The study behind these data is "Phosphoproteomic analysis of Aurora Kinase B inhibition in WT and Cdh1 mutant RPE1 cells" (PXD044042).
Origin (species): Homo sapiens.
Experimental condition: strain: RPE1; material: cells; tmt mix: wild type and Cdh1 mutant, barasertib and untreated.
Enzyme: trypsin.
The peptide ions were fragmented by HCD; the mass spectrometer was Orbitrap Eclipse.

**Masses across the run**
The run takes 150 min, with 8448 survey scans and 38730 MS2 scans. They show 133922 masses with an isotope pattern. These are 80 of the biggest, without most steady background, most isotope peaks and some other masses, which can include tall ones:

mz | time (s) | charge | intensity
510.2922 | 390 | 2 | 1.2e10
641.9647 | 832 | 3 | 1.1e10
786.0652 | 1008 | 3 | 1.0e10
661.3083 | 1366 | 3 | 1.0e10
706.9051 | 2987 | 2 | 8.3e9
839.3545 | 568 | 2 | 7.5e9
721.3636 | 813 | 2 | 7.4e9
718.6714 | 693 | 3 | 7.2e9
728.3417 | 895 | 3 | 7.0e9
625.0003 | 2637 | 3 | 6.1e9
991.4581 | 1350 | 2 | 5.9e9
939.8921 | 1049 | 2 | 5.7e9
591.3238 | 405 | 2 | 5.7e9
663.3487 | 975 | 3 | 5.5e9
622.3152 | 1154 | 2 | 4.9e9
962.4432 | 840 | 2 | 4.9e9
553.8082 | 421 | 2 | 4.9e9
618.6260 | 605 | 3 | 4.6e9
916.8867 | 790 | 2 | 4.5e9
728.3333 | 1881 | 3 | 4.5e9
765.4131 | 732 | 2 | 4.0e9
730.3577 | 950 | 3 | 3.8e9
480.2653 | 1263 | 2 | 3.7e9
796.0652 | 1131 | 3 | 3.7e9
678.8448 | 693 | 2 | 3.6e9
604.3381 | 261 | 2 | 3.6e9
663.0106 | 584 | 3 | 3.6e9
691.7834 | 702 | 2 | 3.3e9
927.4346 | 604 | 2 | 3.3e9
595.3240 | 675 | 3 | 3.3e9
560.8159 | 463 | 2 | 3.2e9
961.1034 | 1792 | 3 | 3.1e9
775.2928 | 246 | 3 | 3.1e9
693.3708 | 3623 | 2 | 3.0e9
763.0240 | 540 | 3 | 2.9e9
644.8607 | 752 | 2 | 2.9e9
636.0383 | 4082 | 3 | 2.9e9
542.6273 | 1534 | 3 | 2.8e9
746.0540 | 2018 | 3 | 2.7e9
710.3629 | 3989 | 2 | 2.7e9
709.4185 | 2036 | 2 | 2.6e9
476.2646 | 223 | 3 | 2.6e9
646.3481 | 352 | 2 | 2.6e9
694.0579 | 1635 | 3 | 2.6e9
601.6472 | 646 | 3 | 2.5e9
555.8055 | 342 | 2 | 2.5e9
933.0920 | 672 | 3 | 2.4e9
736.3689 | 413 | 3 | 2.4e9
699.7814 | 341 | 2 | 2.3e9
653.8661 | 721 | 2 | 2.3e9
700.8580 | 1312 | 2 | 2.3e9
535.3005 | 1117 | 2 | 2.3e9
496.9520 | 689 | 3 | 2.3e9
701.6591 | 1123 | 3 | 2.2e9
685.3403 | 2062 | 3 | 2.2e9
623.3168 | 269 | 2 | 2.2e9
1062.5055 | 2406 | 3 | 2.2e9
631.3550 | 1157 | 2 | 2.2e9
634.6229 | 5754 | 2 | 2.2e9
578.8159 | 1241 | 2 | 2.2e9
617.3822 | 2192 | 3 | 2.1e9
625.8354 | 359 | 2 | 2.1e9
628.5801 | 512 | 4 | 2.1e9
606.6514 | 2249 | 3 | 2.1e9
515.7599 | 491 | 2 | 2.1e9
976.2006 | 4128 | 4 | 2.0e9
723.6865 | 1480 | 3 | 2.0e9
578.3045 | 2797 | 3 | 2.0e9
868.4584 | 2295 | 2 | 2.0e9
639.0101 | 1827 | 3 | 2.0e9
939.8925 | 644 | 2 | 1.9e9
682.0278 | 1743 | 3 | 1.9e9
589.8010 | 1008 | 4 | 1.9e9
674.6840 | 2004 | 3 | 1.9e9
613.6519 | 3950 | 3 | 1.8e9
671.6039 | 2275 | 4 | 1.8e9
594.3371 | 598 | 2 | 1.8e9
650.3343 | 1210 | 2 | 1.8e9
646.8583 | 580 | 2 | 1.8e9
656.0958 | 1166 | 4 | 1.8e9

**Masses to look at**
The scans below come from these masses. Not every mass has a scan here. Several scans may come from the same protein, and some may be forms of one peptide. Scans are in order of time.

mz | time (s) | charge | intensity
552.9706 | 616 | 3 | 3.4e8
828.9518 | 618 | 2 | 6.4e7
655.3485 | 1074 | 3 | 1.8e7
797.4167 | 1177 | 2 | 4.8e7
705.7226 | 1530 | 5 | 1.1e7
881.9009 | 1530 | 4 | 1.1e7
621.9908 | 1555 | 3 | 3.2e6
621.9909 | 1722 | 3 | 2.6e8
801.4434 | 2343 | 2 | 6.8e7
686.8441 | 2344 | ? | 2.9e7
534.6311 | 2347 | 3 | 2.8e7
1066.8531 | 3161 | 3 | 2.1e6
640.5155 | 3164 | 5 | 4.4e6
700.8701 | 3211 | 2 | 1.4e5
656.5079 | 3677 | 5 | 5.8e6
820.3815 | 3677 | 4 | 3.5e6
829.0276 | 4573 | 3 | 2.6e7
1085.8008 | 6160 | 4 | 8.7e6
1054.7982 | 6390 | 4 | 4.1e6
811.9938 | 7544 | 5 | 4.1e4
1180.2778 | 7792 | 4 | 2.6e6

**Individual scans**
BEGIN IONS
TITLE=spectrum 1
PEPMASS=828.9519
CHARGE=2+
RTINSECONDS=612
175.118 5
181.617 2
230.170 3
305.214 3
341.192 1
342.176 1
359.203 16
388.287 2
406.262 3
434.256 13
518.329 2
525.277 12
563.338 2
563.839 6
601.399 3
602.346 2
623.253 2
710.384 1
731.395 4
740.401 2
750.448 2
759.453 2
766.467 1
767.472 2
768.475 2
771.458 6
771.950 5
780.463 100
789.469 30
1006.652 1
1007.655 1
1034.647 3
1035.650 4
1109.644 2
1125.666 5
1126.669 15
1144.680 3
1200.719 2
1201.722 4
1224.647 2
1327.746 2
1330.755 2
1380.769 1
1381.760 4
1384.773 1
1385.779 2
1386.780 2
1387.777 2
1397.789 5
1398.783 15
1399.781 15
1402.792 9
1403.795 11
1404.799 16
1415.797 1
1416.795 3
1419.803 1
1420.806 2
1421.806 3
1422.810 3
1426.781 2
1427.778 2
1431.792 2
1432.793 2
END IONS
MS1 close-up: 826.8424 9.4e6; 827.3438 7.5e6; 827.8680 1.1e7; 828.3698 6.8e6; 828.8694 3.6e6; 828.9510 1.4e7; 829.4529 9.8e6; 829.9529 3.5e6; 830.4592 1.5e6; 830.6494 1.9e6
Top hit: (+304.21)-EPAK(+304.21)PS(+79.97)PSR
Probability: 99%
Alternatives: none
Identified fragments: 175.118 = y1 | 359.203 = y3 | 623.253 = y5 | 434.256 = b1 | 602.346 = b3 | 1034.647 = b4 | 341.192 = y3-H2O | 342.176 = y3-NH3 | 525.277 = y5-H3PO4 | 1125.666 = y8-H3PO4 | 563.338 = y8-H3PO4^2 | 1200.719 = b6-H3PO4 | 406.262 = a1 | 1006.652 = a4 | 305.214 = intact tag | 1007.655 = a4 iso1

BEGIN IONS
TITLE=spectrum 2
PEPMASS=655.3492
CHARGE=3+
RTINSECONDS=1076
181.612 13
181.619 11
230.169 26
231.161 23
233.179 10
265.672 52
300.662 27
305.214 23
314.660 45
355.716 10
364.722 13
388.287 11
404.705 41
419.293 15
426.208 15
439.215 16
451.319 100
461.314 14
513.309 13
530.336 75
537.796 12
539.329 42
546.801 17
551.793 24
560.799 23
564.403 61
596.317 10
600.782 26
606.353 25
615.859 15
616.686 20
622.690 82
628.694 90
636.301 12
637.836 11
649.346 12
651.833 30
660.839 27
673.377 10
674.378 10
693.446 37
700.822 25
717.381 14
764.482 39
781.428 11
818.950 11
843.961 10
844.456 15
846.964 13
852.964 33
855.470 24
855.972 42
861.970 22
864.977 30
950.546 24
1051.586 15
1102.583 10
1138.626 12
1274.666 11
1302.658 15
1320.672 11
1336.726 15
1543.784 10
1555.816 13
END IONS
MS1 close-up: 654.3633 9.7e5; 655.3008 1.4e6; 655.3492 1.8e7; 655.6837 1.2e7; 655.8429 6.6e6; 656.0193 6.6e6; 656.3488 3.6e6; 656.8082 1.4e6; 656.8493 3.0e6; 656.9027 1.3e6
Top hit: (+304.21)-RS(+79.97)PTSTGEAELK(+304.21)
Probability: 99%
Alternatives: none
Identified fragments: 451.319 = y1 | 564.403 = y2 | 693.446 = y3 | 764.482 = y4 | 950.546 = y6 | 1051.586 = y7 | 1138.626 = y8 | 1336.726 = y10 | 461.314 = b1 | 231.161 = b1^2 | 314.660 = b2^2 | 600.782 = b8^2 | 636.301 = b9^2 | 700.822 = b10^2 | 530.336 = b2-H3PO4 | 265.672 = b2-H3PO4^2 | 364.722 = b4-H3PO4^2 | 404.705 = b4-H2O^2 | 1102.583 = b8-H3PO4 | 551.793 = b8-H3PO4^2 | 1302.658 = b10-H3PO4 | 651.833 = b10-H3PO4^2 | 622.690 = prec-H3PO4^3 | 649.346 = prec-H2O^3 | 305.214 = intact tag

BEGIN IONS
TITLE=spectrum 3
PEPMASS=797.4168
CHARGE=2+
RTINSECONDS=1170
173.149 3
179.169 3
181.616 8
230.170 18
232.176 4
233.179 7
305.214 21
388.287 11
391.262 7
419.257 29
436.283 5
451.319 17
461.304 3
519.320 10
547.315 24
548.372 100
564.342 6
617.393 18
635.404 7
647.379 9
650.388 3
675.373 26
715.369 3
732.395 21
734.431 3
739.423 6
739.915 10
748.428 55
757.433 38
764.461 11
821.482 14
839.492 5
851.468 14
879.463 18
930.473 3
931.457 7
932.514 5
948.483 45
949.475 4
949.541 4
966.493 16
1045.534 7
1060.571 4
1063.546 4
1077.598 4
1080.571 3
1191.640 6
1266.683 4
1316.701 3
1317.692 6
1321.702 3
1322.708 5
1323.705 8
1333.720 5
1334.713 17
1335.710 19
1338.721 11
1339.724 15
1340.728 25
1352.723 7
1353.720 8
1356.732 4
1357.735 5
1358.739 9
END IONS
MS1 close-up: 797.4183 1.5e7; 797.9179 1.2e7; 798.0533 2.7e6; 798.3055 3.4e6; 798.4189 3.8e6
Top hit: (+304.21)-NQQGFS(+79.97)PK(+304.21)
Probability: 99%
Alternatives: none
Identified fragments: 451.319 = y1 | 548.372 = y2 | 715.369 = y3 | 419.257 = b1 | 547.315 = b2 | 675.373 = b3 | 732.395 = b4 | 879.463 = b5 | 617.393 = y3-H3PO4 | 764.461 = y4-H3PO4 | 821.482 = y5-H3PO4 | 949.541 = y6-H3PO4 | 1077.598 = y7-H3PO4 | 948.483 = b6-H3PO4 | 1045.534 = b7-H3PO4 | 391.262 = a1 | 519.320 = a2 | 647.379 = a3 | 851.468 = a5 | 748.428 = prec-H3PO4^2 | 305.214 = intact tag

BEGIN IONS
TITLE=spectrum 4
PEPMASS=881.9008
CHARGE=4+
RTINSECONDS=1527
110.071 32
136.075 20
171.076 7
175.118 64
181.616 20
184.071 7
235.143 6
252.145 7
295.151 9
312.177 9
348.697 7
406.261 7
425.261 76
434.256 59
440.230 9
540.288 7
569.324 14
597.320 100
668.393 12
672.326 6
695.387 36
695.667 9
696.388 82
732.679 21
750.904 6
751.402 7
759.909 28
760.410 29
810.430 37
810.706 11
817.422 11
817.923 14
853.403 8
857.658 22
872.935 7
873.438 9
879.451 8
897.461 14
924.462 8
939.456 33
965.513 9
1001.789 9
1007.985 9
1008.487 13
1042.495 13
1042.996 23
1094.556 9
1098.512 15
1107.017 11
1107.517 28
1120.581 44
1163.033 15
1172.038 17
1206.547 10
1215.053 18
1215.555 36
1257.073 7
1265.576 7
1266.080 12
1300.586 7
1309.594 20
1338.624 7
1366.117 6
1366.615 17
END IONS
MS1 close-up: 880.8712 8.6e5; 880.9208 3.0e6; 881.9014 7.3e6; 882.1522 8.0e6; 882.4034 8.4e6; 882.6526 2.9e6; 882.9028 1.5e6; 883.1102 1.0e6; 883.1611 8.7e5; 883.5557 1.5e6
Top hit: (+304.21)-EYVNSTSEES(+79.97)HDEDEIRPVQQQDLHR
Probability: 95%
Alternatives: none
Identified fragments: 175.118 = y1 | 312.177 = y2 | 425.261 = y3 | 540.288 = y4 | 924.462 = y7 | 1120.581 = y9 | 695.387 = y11^2 | 759.909 = y12^2 | 817.422 = y13^2 | 939.456 = y15^2 | 1007.985 = y16^2 | 672.326 = y16^3 | 434.256 = b1 | 597.320 = b2 | 696.388 = b3 | 810.430 = b4 | 897.461 = b5 | 295.151 = y2-NH3 | 750.904 = y12-H2O^2 | 751.402 = y12-NH3^2 | 872.935 = y14-H2O^2 | 873.438 = y14-NH3^2 | 1042.495 = y17-H3PO4^2 | 1107.017 = y18-H3PO4^2 | 1215.053 = y20-H3PO4^2 | 1265.576 = y21-H3PO4^2 | 1366.117 = y23-H3PO4^2 | 879.451 = b5-H2O | 406.261 = a1 | 569.324 = a2 | 668.393 = a3 | 110.071 = immonium H | 136.075 = immonium Y | 760.410 = y12^2 iso1 | 817.923 = y13^2 iso1 | 1008.487 = y16^2 iso1 | 1042.996 = y17-H3PO4^2 iso1 | 1107.517 = y18-H3PO4^2 iso1 | 1215.555 = y20-H3PO4^2 iso1 | 1266.080 = y21-H3PO4^2 iso1 | 1366.615 = y23-H3PO4^2 iso1

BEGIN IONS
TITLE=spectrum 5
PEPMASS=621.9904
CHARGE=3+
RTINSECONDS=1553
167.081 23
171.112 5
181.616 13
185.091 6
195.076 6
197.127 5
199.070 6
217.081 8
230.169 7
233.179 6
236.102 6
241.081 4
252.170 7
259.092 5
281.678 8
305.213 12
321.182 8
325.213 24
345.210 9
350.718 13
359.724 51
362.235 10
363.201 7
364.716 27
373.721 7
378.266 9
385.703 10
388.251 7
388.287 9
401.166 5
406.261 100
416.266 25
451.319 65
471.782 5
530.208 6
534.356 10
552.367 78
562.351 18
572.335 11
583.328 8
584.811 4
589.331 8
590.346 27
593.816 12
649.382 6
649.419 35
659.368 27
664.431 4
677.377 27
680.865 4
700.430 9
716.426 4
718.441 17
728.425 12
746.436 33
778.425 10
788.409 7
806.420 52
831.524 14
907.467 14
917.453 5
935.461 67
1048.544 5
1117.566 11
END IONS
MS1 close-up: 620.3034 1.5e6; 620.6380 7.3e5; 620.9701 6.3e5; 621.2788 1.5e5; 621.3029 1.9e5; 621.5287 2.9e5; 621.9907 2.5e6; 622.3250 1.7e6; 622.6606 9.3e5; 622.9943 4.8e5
Top hit: (+304.21)-TPSSEEIS(+79.97)PTK(+304.21)
Probability: 99%
Alternatives: none
Identified fragments: 451.319 = y1 | 552.367 = y2 | 649.419 = y3 | 325.213 = y3^2 | 406.261 = b1 | 590.346 = b3 | 677.377 = b4 | 806.420 = b5 | 935.461 = b6 | 1048.544 = b7 | 534.356 = y2-H2O | 718.441 = y4-H3PO4 | 359.724 = y4-H3PO4^2 | 831.524 = y5-H3PO4 | 416.266 = y5-H3PO4^2 | 680.865 = y10-H3PO4^2 | 572.335 = b3-H2O | 659.368 = b4-H2O | 788.409 = b5-H2O | 917.453 = b6-H2O | 1117.566 = b8-H3PO4 | 378.266 = a1 | 562.351 = a3 | 649.382 = a4 | 778.425 = a5 | 907.467 = a6 | 589.331 = prec-H3PO4^3 | 167.081 = int(PS-H2O) | 185.091 = int(PS) | 199.070 = int(SE-H2O) | 217.081 = int(SE) | 241.081 = int(EE-H2O) | 259.092 = int(EE) | 401.166 = int(PSSE) | 530.208 = int(PSSEE) | 305.213 = intact tag

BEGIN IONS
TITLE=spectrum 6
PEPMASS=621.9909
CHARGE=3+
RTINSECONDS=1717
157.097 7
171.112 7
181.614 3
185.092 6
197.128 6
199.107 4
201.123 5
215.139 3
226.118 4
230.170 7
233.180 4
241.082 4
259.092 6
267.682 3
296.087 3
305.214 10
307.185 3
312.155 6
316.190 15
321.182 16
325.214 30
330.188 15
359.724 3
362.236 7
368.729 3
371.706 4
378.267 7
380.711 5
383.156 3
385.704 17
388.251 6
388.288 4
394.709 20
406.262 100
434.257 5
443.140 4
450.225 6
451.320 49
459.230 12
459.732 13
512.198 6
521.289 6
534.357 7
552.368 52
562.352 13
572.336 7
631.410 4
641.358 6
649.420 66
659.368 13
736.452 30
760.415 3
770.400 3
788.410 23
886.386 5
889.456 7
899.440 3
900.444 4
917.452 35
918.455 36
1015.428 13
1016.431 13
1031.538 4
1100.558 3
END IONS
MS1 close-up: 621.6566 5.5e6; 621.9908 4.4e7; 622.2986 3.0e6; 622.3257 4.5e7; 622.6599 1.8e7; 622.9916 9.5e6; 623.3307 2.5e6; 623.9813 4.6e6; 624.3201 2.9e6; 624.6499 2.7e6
The same precursor as scan 5, but 3 min later. A modification may sit on another residue here, which would move the fragments between the two sites. Recurring here: scan 5's b1, y1, y2, y3 and y3^2.
Top hit: (+304.21)-TPS(+79.97)SEEISPTK(+304.21)
Probability: 65%
Alternatives: (+304.21)-TPSS(+79.97)EEISPTK(+304.21) (confidence 30%)
Identified fragments (top candidate): 451.320 = y1 | 552.368 = y2 | 649.420 = y3 | 325.214 = y3^2 | 736.452 = y4 | 368.729 = y4^2 | 406.262 = b1 | 886.386 = b5 | 1015.428 = b6 | 534.357 = y2-H2O | 267.682 = y2-H2O^2 | 631.410 = y3-H2O | 359.724 = y4-H2O^2 | 572.336 = b3-H3PO4 | 659.368 = b4-H3PO4 | 788.410 = b5-H3PO4 | 917.452 = b6-H3PO4 | 378.267 = a1 | 157.097 = int(SP-CO) | 171.112 = int(PT-CO) | 185.092 = int(SP) | 199.107 = int(PT) | 201.123 = int(IS) | 241.082 = int(EE-H2O) | 259.092 = int(EE) | 305.214 = intact tag | 918.455 = b6-H3PO4 iso1 | 1016.431 = b6 iso1

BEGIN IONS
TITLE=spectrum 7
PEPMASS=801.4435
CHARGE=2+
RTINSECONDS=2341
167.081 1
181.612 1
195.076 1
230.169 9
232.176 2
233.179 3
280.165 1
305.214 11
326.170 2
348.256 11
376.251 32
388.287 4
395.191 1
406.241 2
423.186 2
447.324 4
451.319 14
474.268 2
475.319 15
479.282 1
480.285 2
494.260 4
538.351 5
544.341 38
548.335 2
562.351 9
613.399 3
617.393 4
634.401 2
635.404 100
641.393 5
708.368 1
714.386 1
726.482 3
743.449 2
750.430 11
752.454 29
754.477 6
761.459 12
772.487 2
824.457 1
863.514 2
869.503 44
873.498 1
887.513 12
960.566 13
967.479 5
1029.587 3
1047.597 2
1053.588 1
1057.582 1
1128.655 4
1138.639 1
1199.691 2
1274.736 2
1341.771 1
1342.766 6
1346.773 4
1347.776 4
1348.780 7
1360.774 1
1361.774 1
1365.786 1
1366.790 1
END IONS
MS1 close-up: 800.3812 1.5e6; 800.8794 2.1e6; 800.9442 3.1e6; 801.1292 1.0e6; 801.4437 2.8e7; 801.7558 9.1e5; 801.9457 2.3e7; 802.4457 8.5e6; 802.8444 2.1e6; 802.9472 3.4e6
Top hit: (+304.21)-AVS(+79.97)PLDPSK(+304.21)
Probability: 99%
Alternatives: none
Identified fragments: 451.319 = y1 | 538.351 = y2 | 635.404 = y3 | 750.430 = y4 | 863.514 = y5 | 960.566 = y6 | 376.251 = b1 | 475.319 = b2 | 967.479 = b6 | 617.393 = y3-H2O | 1029.587 = y7-H3PO4 | 1128.655 = y8-H3PO4 | 544.341 = b3-H3PO4 | 641.393 = b4-H3PO4 | 754.477 = b5-H3PO4 | 869.503 = b6-H3PO4 | 1053.588 = b8-H3PO4 | 348.256 = a1 | 447.324 = a2 | 752.454 = prec-H3PO4^2 | 326.170 = int(PLD) | 305.214 = intact tag

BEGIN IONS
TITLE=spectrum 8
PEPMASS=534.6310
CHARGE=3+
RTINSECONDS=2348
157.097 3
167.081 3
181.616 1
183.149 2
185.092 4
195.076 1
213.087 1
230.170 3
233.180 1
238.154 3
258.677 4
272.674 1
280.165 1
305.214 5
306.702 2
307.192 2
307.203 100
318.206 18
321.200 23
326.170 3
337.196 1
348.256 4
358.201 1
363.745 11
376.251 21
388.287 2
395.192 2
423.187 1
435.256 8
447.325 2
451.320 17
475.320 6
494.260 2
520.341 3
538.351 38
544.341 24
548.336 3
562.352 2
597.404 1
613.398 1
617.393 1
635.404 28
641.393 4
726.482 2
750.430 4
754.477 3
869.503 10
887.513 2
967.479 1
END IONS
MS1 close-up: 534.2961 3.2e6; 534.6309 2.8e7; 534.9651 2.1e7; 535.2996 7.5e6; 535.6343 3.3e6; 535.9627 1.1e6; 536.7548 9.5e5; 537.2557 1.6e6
Same neutral mass as scan 7, in a different charge state and at about the same time. Recurring here: scan 7's b1, b2, b6, y1, y2, y3 and y4.
Top hit: (+304.21)-AVS(+79.97)PLDPSK(+304.21)
Probability: 99%
Alternatives: none
Identified fragments: 451.320 = y1 | 538.351 = y2 | 635.404 = y3 | 318.206 = y3^2 | 750.430 = y4 | 376.251 = b1 | 475.320 = b2 | 967.479 = b6 | 520.341 = y2-H2O | 617.393 = y3-H2O | 544.341 = b3-H3PO4 | 641.393 = b4-H3PO4 | 754.477 = b5-H3PO4 | 869.503 = b6-H3PO4 | 348.256 = a1 | 447.325 = a2 | 157.097 = int(PS-CO) | 167.081 = int(PS-H2O) | 185.092 = int(PS) | 213.087 = int(DP) | 326.170 = int(PLD) | 305.214 = intact tag

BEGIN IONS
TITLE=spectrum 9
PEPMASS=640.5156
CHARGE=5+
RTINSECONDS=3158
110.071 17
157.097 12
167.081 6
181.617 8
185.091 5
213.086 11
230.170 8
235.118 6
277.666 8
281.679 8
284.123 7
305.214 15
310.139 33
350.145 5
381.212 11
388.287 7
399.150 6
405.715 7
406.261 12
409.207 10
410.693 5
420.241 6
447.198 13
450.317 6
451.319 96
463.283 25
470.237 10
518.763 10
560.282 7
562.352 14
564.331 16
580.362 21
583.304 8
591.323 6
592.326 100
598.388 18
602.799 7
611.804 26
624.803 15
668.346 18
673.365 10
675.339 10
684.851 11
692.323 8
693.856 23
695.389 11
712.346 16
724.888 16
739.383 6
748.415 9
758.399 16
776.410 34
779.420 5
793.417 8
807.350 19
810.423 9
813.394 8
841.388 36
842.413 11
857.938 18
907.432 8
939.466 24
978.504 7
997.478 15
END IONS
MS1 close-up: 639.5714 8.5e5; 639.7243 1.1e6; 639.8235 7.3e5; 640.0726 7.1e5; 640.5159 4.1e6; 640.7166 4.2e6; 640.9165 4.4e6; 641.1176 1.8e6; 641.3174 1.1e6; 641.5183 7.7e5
Top hit: (+304.21)-TGEPSPPHDILHEPPDVVS(+79.97)DDEK(+304.21)
Probability: 99%
Alternatives: none
Identified fragments: 451.319 = y1 | 580.362 = y2 | 695.389 = y3 | 810.423 = y4 | 405.715 = y4^2 | 406.261 = b1 | 463.283 = b2 | 592.326 = b3 | 776.410 = b5 | 611.804 = b9^2 | 668.346 = b10^2 | 724.888 = b11^2 | 793.417 = b12^2 | 857.938 = b13^2 | 675.339 = b16^3 | 562.352 = y2-H2O | 281.679 = y2-H2O^2 | 978.504 = y6-H3PO4 | 693.856 = y10-H3PO4^2 | 758.399 = b5-H2O | 602.799 = b9-H2O^2 | 564.331 = a3 | 748.415 = a5 | 157.097 = int(PS-CO) | 167.081 = int(PS-H2O) | 185.091 = int(PS) | 213.086 = int(PD) | 235.118 = int(PH) | 284.123 = int(GEP) | 310.139 = int(PPD) | 350.145 = int(PHD) | 409.207 = int(PPDV) | 447.198 = int(PPHD) | 560.282 = int(PPHDI) | 673.365 = int(PPHDIL) | 110.071 = immonium H | 305.214 = intact tag

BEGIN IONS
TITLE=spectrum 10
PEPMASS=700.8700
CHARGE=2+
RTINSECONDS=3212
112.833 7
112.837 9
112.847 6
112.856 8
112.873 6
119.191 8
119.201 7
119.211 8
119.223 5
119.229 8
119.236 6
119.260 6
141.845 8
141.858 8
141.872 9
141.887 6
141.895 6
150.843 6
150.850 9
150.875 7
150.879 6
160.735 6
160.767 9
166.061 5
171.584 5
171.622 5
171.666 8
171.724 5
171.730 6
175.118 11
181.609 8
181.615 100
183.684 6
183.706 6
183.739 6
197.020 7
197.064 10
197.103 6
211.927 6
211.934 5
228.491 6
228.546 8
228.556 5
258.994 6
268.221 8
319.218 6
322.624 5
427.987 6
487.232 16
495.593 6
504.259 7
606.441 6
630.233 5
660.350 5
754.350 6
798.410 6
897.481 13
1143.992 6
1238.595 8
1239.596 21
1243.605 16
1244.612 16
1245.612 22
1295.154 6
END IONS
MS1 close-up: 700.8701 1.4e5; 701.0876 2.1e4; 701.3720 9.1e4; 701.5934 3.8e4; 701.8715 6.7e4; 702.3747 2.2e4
Top hit: (+304.21)-SMFAGVPTMR
Probability: 70%
Alternatives: none
Identified fragments: 175.118 = y1 | 504.259 = y4 | 660.350 = y6 | 798.410 = b5 | 897.481 = b6 | 487.232 = y4-NH3

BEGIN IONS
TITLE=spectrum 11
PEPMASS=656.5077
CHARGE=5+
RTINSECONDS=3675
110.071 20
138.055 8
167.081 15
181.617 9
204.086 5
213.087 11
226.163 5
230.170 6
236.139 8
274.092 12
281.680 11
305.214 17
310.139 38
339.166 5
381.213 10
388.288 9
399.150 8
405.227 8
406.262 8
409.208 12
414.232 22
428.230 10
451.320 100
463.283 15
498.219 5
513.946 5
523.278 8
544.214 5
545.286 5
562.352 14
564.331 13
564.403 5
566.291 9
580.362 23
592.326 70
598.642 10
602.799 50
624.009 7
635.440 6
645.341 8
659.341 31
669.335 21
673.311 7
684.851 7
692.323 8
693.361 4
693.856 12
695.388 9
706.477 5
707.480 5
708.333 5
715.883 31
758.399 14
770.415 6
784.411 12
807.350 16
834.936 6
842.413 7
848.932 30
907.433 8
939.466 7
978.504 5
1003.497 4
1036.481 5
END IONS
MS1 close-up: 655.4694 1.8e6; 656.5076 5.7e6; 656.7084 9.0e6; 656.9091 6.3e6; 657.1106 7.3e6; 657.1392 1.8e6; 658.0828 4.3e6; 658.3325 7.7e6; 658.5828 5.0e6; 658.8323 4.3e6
Against scan 9, the neutral mass is about 79.96 Da heavier. Shared peaks include scan 9's b1, b2, b3, y1, y2 and y3. Moved by the same mass, divided by the ion's charge: scan 9's b10^2 to 708.333.
Top hit: (+304.21)-TGEPS(+79.97)PPHDILHEPPDVVS(+79.97)DDEK(+304.21)
Probability: 99%
Alternatives: none
Identified fragments: 451.320 = y1 | 226.163 = y1^2 | 580.362 = y2 | 695.388 = y3 | 406.262 = b1 | 463.283 = b2 | 592.326 = b3 | 708.333 = b10^2 | 562.352 = y2-H2O | 281.680 = y2-H2O^2 | 978.504 = y6-H3PO4 | 693.856 = y10-H3PO4^2 | 758.399 = b5-H3PO4 | 545.286 = b8-H3PO4^2 | 602.799 = b9-H3PO4^2 | 659.341 = b10-H3PO4^2 | 715.883 = b11-H3PO4^2 | 784.411 = b12-H3PO4^2 | 848.932 = b13-H3PO4^2 | 1003.497 = b16-H3PO4^2 | 564.331 = a3 | 213.087 = int(PD) | 310.139 = int(PPD) | 409.208 = int(PPDV) | 110.071 = immonium H | 305.214 = intact tag

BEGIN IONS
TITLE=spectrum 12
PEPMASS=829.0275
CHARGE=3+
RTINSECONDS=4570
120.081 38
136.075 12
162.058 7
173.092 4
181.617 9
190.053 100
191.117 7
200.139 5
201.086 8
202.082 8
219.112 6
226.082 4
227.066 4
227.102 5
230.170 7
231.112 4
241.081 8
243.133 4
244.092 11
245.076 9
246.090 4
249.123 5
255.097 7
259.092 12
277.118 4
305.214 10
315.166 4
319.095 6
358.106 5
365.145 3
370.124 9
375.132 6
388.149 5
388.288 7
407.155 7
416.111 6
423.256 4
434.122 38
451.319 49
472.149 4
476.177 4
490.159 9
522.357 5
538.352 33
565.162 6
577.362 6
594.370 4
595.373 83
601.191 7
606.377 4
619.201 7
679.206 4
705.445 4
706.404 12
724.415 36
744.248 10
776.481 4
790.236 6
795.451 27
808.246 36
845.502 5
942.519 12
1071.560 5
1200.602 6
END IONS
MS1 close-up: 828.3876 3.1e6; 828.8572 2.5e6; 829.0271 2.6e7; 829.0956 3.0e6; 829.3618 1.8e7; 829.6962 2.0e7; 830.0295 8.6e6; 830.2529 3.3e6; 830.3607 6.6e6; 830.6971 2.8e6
Top hit: (+42.01)-M(+15.99)EDMNEYSNIEEFAEGSK(+304.21)
Probability: 99%
Alternatives: none
Identified fragments: 451.319 = y1 | 538.352 = y2 | 595.373 = y3 | 724.415 = y4 | 795.451 = y5 | 942.519 = y6 | 1071.560 = y7 | 1200.602 = y8 | 190.053 = b1 | 319.095 = b2 | 434.122 = b3 | 565.162 = b4 | 679.206 = b5 | 808.246 = b6 | 577.362 = y3-H2O | 706.404 = y4-H2O | 255.097 = b2-CH4SO | 370.124 = b3-CH4SO | 416.111 = b3-H2O | 744.248 = b6-CH4SO | 790.236 = b6-H2O | 162.058 = a1 | 173.092 = int(AE-CO) | 191.117 = int(FA-CO) | 201.086 = int(AE) | 202.082 = int(SN) | 219.112 = int(FA) | 226.082 = int(NE-H2O) | 227.066 = int(ED-H2O) | 241.081 = int(EE-H2O) | 243.133 = int(IE) | 244.092 = int(NE) | 245.076 = int(ED) | 246.090 = int(MN) | 249.123 = int(EF-CO) | 259.092 = int(EE) | 277.118 = int(EF) | 315.166 = int(SNI) | 365.145 = int(YSN) | 375.132 = int(MNE) | 407.155 = int(NEY) | 490.159 = int(EDMN) | 120.081 = immonium F | 136.075 = immonium Y | 305.214 = intact tag

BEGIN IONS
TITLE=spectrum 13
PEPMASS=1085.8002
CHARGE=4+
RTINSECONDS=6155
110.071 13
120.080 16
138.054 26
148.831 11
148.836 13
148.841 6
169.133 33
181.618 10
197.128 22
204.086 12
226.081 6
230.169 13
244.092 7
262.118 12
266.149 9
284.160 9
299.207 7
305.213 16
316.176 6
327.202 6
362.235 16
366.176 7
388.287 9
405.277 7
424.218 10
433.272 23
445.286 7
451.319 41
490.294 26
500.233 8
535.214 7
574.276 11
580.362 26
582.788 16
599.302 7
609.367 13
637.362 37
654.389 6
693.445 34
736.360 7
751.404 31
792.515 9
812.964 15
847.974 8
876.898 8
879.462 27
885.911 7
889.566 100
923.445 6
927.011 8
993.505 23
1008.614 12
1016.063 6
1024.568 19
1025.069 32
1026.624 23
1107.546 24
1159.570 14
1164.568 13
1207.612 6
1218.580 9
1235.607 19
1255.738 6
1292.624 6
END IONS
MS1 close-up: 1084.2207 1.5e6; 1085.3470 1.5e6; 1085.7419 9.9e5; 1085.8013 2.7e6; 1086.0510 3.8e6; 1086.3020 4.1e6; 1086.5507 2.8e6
Top hit: (+304.21)-GAGFNQNNGAGSENFGLGVVPVSAS(+79.97)PSSVEVHPVLEK(+304.21)
Probability: 75%
Alternatives: (+304.21)-GAGFNQNNGAGSENFGLGVVPVS(+79.97)ASPSSVEVHPVLEK(+304.21) (confidence 20%)
Identified fragments (top candidate): 451.319 = y1 | 580.362 = y2 | 693.445 = y3 | 792.515 = y4 | 889.566 = y5 | 445.286 = y5^2 | 1026.624 = y6 | 812.964 = y12^2 | 362.235 = b1 | 433.272 = b2 | 490.294 = b3 | 637.362 = b4 | 751.404 = b5 | 879.462 = b6 | 993.505 = b7 | 1107.546 = b8 | 1164.568 = b9 | 1235.607 = b10 | 1292.624 = b11 | 1008.614 = y6-H2O | 1024.568 = y17-H3PO4^2 | 1218.580 = b10-NH3 | 405.277 = a2 | 609.367 = a4 | 1207.612 = a10 | 169.133 = int(VP-CO) | 197.128 = int(VP) | 226.081 = int(EN-H2O) | 244.092 = int(EN) | 262.118 = int(FN) | 266.149 = int(PVS-H2O) | 284.160 = int(PVS) | 327.202 = int(GLGV) | 366.176 = int(EVH) | 500.233 = int(PSSVE) | 599.302 = int(PSSVEV) | 110.071 = immonium H | 120.080 = immonium F | 305.213 = intact tag | 1025.069 = y17-H3PO4^2 iso1

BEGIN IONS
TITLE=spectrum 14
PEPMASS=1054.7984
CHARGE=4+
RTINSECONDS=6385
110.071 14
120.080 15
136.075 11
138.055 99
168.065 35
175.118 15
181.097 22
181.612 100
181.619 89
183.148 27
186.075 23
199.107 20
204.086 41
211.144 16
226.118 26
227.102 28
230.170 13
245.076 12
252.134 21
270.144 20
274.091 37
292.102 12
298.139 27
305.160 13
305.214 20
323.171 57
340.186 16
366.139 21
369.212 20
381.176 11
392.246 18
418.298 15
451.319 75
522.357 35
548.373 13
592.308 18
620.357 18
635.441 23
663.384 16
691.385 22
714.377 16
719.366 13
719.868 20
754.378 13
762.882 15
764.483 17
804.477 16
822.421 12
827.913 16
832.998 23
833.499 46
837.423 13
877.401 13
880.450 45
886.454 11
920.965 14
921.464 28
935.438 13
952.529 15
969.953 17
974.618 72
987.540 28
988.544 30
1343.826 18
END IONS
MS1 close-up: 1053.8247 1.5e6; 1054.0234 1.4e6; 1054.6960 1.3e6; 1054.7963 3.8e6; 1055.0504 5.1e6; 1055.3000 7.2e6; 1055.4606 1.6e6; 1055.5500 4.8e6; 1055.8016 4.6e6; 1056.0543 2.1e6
Top hit: not identified

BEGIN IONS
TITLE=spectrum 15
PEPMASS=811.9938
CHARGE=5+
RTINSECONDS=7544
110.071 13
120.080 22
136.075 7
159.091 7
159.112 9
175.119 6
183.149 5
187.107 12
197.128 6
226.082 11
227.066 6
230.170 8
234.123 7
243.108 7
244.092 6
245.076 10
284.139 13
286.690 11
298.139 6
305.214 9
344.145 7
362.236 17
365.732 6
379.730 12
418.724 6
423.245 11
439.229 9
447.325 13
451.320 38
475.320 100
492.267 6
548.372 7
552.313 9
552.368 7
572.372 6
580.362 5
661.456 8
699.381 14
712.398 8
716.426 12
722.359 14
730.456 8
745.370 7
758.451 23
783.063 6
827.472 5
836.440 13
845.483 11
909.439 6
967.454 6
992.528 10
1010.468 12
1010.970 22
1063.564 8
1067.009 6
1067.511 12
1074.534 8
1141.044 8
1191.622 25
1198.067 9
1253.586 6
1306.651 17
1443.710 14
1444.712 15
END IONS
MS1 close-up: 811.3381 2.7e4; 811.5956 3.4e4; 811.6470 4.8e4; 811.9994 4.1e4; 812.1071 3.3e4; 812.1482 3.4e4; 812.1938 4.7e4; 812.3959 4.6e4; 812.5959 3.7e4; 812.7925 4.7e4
Top hit: (+304.21)-GLPWSC(+57.02)SVEDVQNFLSDC(+57.02)TIHDGAAGVHFIYTR
Probability: 99%
Alternatives: none
Identified fragments: 175.119 = y1 | 439.229 = y3 | 552.313 = y4 | 699.381 = y5 | 836.440 = y6 | 418.724 = y6^2 | 992.528 = y8 | 1063.564 = y9 | 1306.651 = y12 | 1443.710 = y13 | 722.359 = y13^2 | 909.439 = y16^2 | 1010.468 = y18^2 | 1067.009 = y19^2 | 362.236 = b1 | 475.320 = b2 | 572.372 = b3 | 758.451 = b4 | 845.483 = b5 | 1191.622 = b8 | 827.472 = b5-H2O | 1074.534 = b7-H2O | 447.325 = a2 | 730.456 = a4 | 159.112 = int(SV-CO) | 187.107 = int(SV) | 227.066 = int(ED-H2O) | 243.108 = int(QN) | 244.092 = int(DGA) | 245.076 = int(ED) | 284.139 = int(PW) | 344.145 = int(VED) | 110.071 = immonium H | 120.080 = immonium F | 136.075 = immonium Y | 159.091 = immonium W | 305.214 = intact tag | 1010.970 = y18^2 iso1 | 1067.511 = y19^2 iso1 | 1444.712 = y13 iso1

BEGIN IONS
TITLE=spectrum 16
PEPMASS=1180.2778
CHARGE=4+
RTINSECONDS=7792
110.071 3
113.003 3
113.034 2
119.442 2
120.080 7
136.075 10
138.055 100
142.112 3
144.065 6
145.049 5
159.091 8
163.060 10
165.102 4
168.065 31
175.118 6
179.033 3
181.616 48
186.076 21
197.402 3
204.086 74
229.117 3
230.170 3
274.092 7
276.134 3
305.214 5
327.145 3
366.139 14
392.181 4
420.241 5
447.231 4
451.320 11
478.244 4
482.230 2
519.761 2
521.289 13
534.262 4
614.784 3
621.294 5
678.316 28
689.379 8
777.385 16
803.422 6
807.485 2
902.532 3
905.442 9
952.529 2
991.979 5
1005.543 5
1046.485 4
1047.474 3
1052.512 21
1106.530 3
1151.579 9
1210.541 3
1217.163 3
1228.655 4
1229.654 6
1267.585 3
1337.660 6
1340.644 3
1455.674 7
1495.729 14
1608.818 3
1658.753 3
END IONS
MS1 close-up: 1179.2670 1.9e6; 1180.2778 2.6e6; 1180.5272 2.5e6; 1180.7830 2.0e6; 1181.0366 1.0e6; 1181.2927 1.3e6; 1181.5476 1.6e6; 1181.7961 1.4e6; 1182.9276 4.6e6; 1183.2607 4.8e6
Top hit: none found

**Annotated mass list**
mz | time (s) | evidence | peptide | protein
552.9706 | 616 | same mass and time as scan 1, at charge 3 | (+304.21)-EPAK(+304.21)PS(+79.97)PSR | RALBP1
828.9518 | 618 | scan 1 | (+304.21)-EPAK(+304.21)PS(+79.97)PSR | RALBP1
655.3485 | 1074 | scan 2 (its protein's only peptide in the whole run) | (+304.21)-RS(+79.97)PTSTGEAELK(+304.21) | MARK4 (rests on one peptide)
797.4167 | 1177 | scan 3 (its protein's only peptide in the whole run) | (+304.21)-NQQGFS(+79.97)PK(+304.21) | KIF15 (rests on one peptide)
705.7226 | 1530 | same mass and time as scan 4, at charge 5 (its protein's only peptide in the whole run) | (+304.21)-EYVNSTSEES(+79.97)HDEDEIRPVQQQDLHR | ATAD1 (rests on one peptide)
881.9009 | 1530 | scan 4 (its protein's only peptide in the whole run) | (+304.21)-EYVNSTSEES(+79.97)HDEDEIRPVQQQDLHR | ATAD1 (rests on one peptide)
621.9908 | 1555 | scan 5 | (+304.21)-TPSSEEIS(+79.97)PTK(+304.21) | RALBP1
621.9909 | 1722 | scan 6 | (+304.21)-TPS(+79.97)SEEISPTK(+304.21) (site uncertain) | RALBP1
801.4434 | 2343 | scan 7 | (+304.21)-AVS(+79.97)PLDPSK(+304.21) | ARID5B
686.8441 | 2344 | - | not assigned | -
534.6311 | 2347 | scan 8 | (+304.21)-AVS(+79.97)PLDPSK(+304.21) | ARID5B
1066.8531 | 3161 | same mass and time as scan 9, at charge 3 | (+304.21)-TGEPSPPHDILHEPPDVVS(+79.97)DDEK(+304.21) | RALBP1
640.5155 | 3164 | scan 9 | (+304.21)-TGEPSPPHDILHEPPDVVS(+79.97)DDEK(+304.21) | RALBP1
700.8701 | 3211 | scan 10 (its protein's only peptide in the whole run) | (+304.21)-SMFAGVPTMR (uncertain) | SURF4, if the peptide is right (rests on one peptide)
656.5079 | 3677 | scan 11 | (+304.21)-TGEPS(+79.97)PPHDILHEPPDVVS(+79.97)DDEK(+304.21) | RALBP1
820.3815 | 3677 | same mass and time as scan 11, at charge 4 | (+304.21)-TGEPS(+79.97)PPHDILHEPPDVVS(+79.97)DDEK(+304.21) | RALBP1
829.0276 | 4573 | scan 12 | (+42.01)-M(+15.99)EDMNEYSNIEEFAEGSK(+304.21) | HNRNPDL
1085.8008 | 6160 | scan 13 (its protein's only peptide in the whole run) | (+304.21)-GAGFNQNNGAGSENFGLGVVPVSAS(+79.97)PSSVEVHPVLEK(+304.21) (site uncertain) | YTHDF3 (rests on one peptide)
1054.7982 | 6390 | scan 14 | not assigned | -
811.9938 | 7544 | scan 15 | (+304.21)-GLPWSC(+57.02)SVEDVQNFLSDC(+57.02)TIHDGAAGVHFIYTR | HNRNPF
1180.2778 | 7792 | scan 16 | not assigned | -

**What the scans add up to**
- Scans 1, 5, 6, 9 and 11: 3 peptides of RalA-binding protein 1 (RALBP1, Q15311). These scans cover residues 27-37, 44-66 and 640-648 of its 655 residues.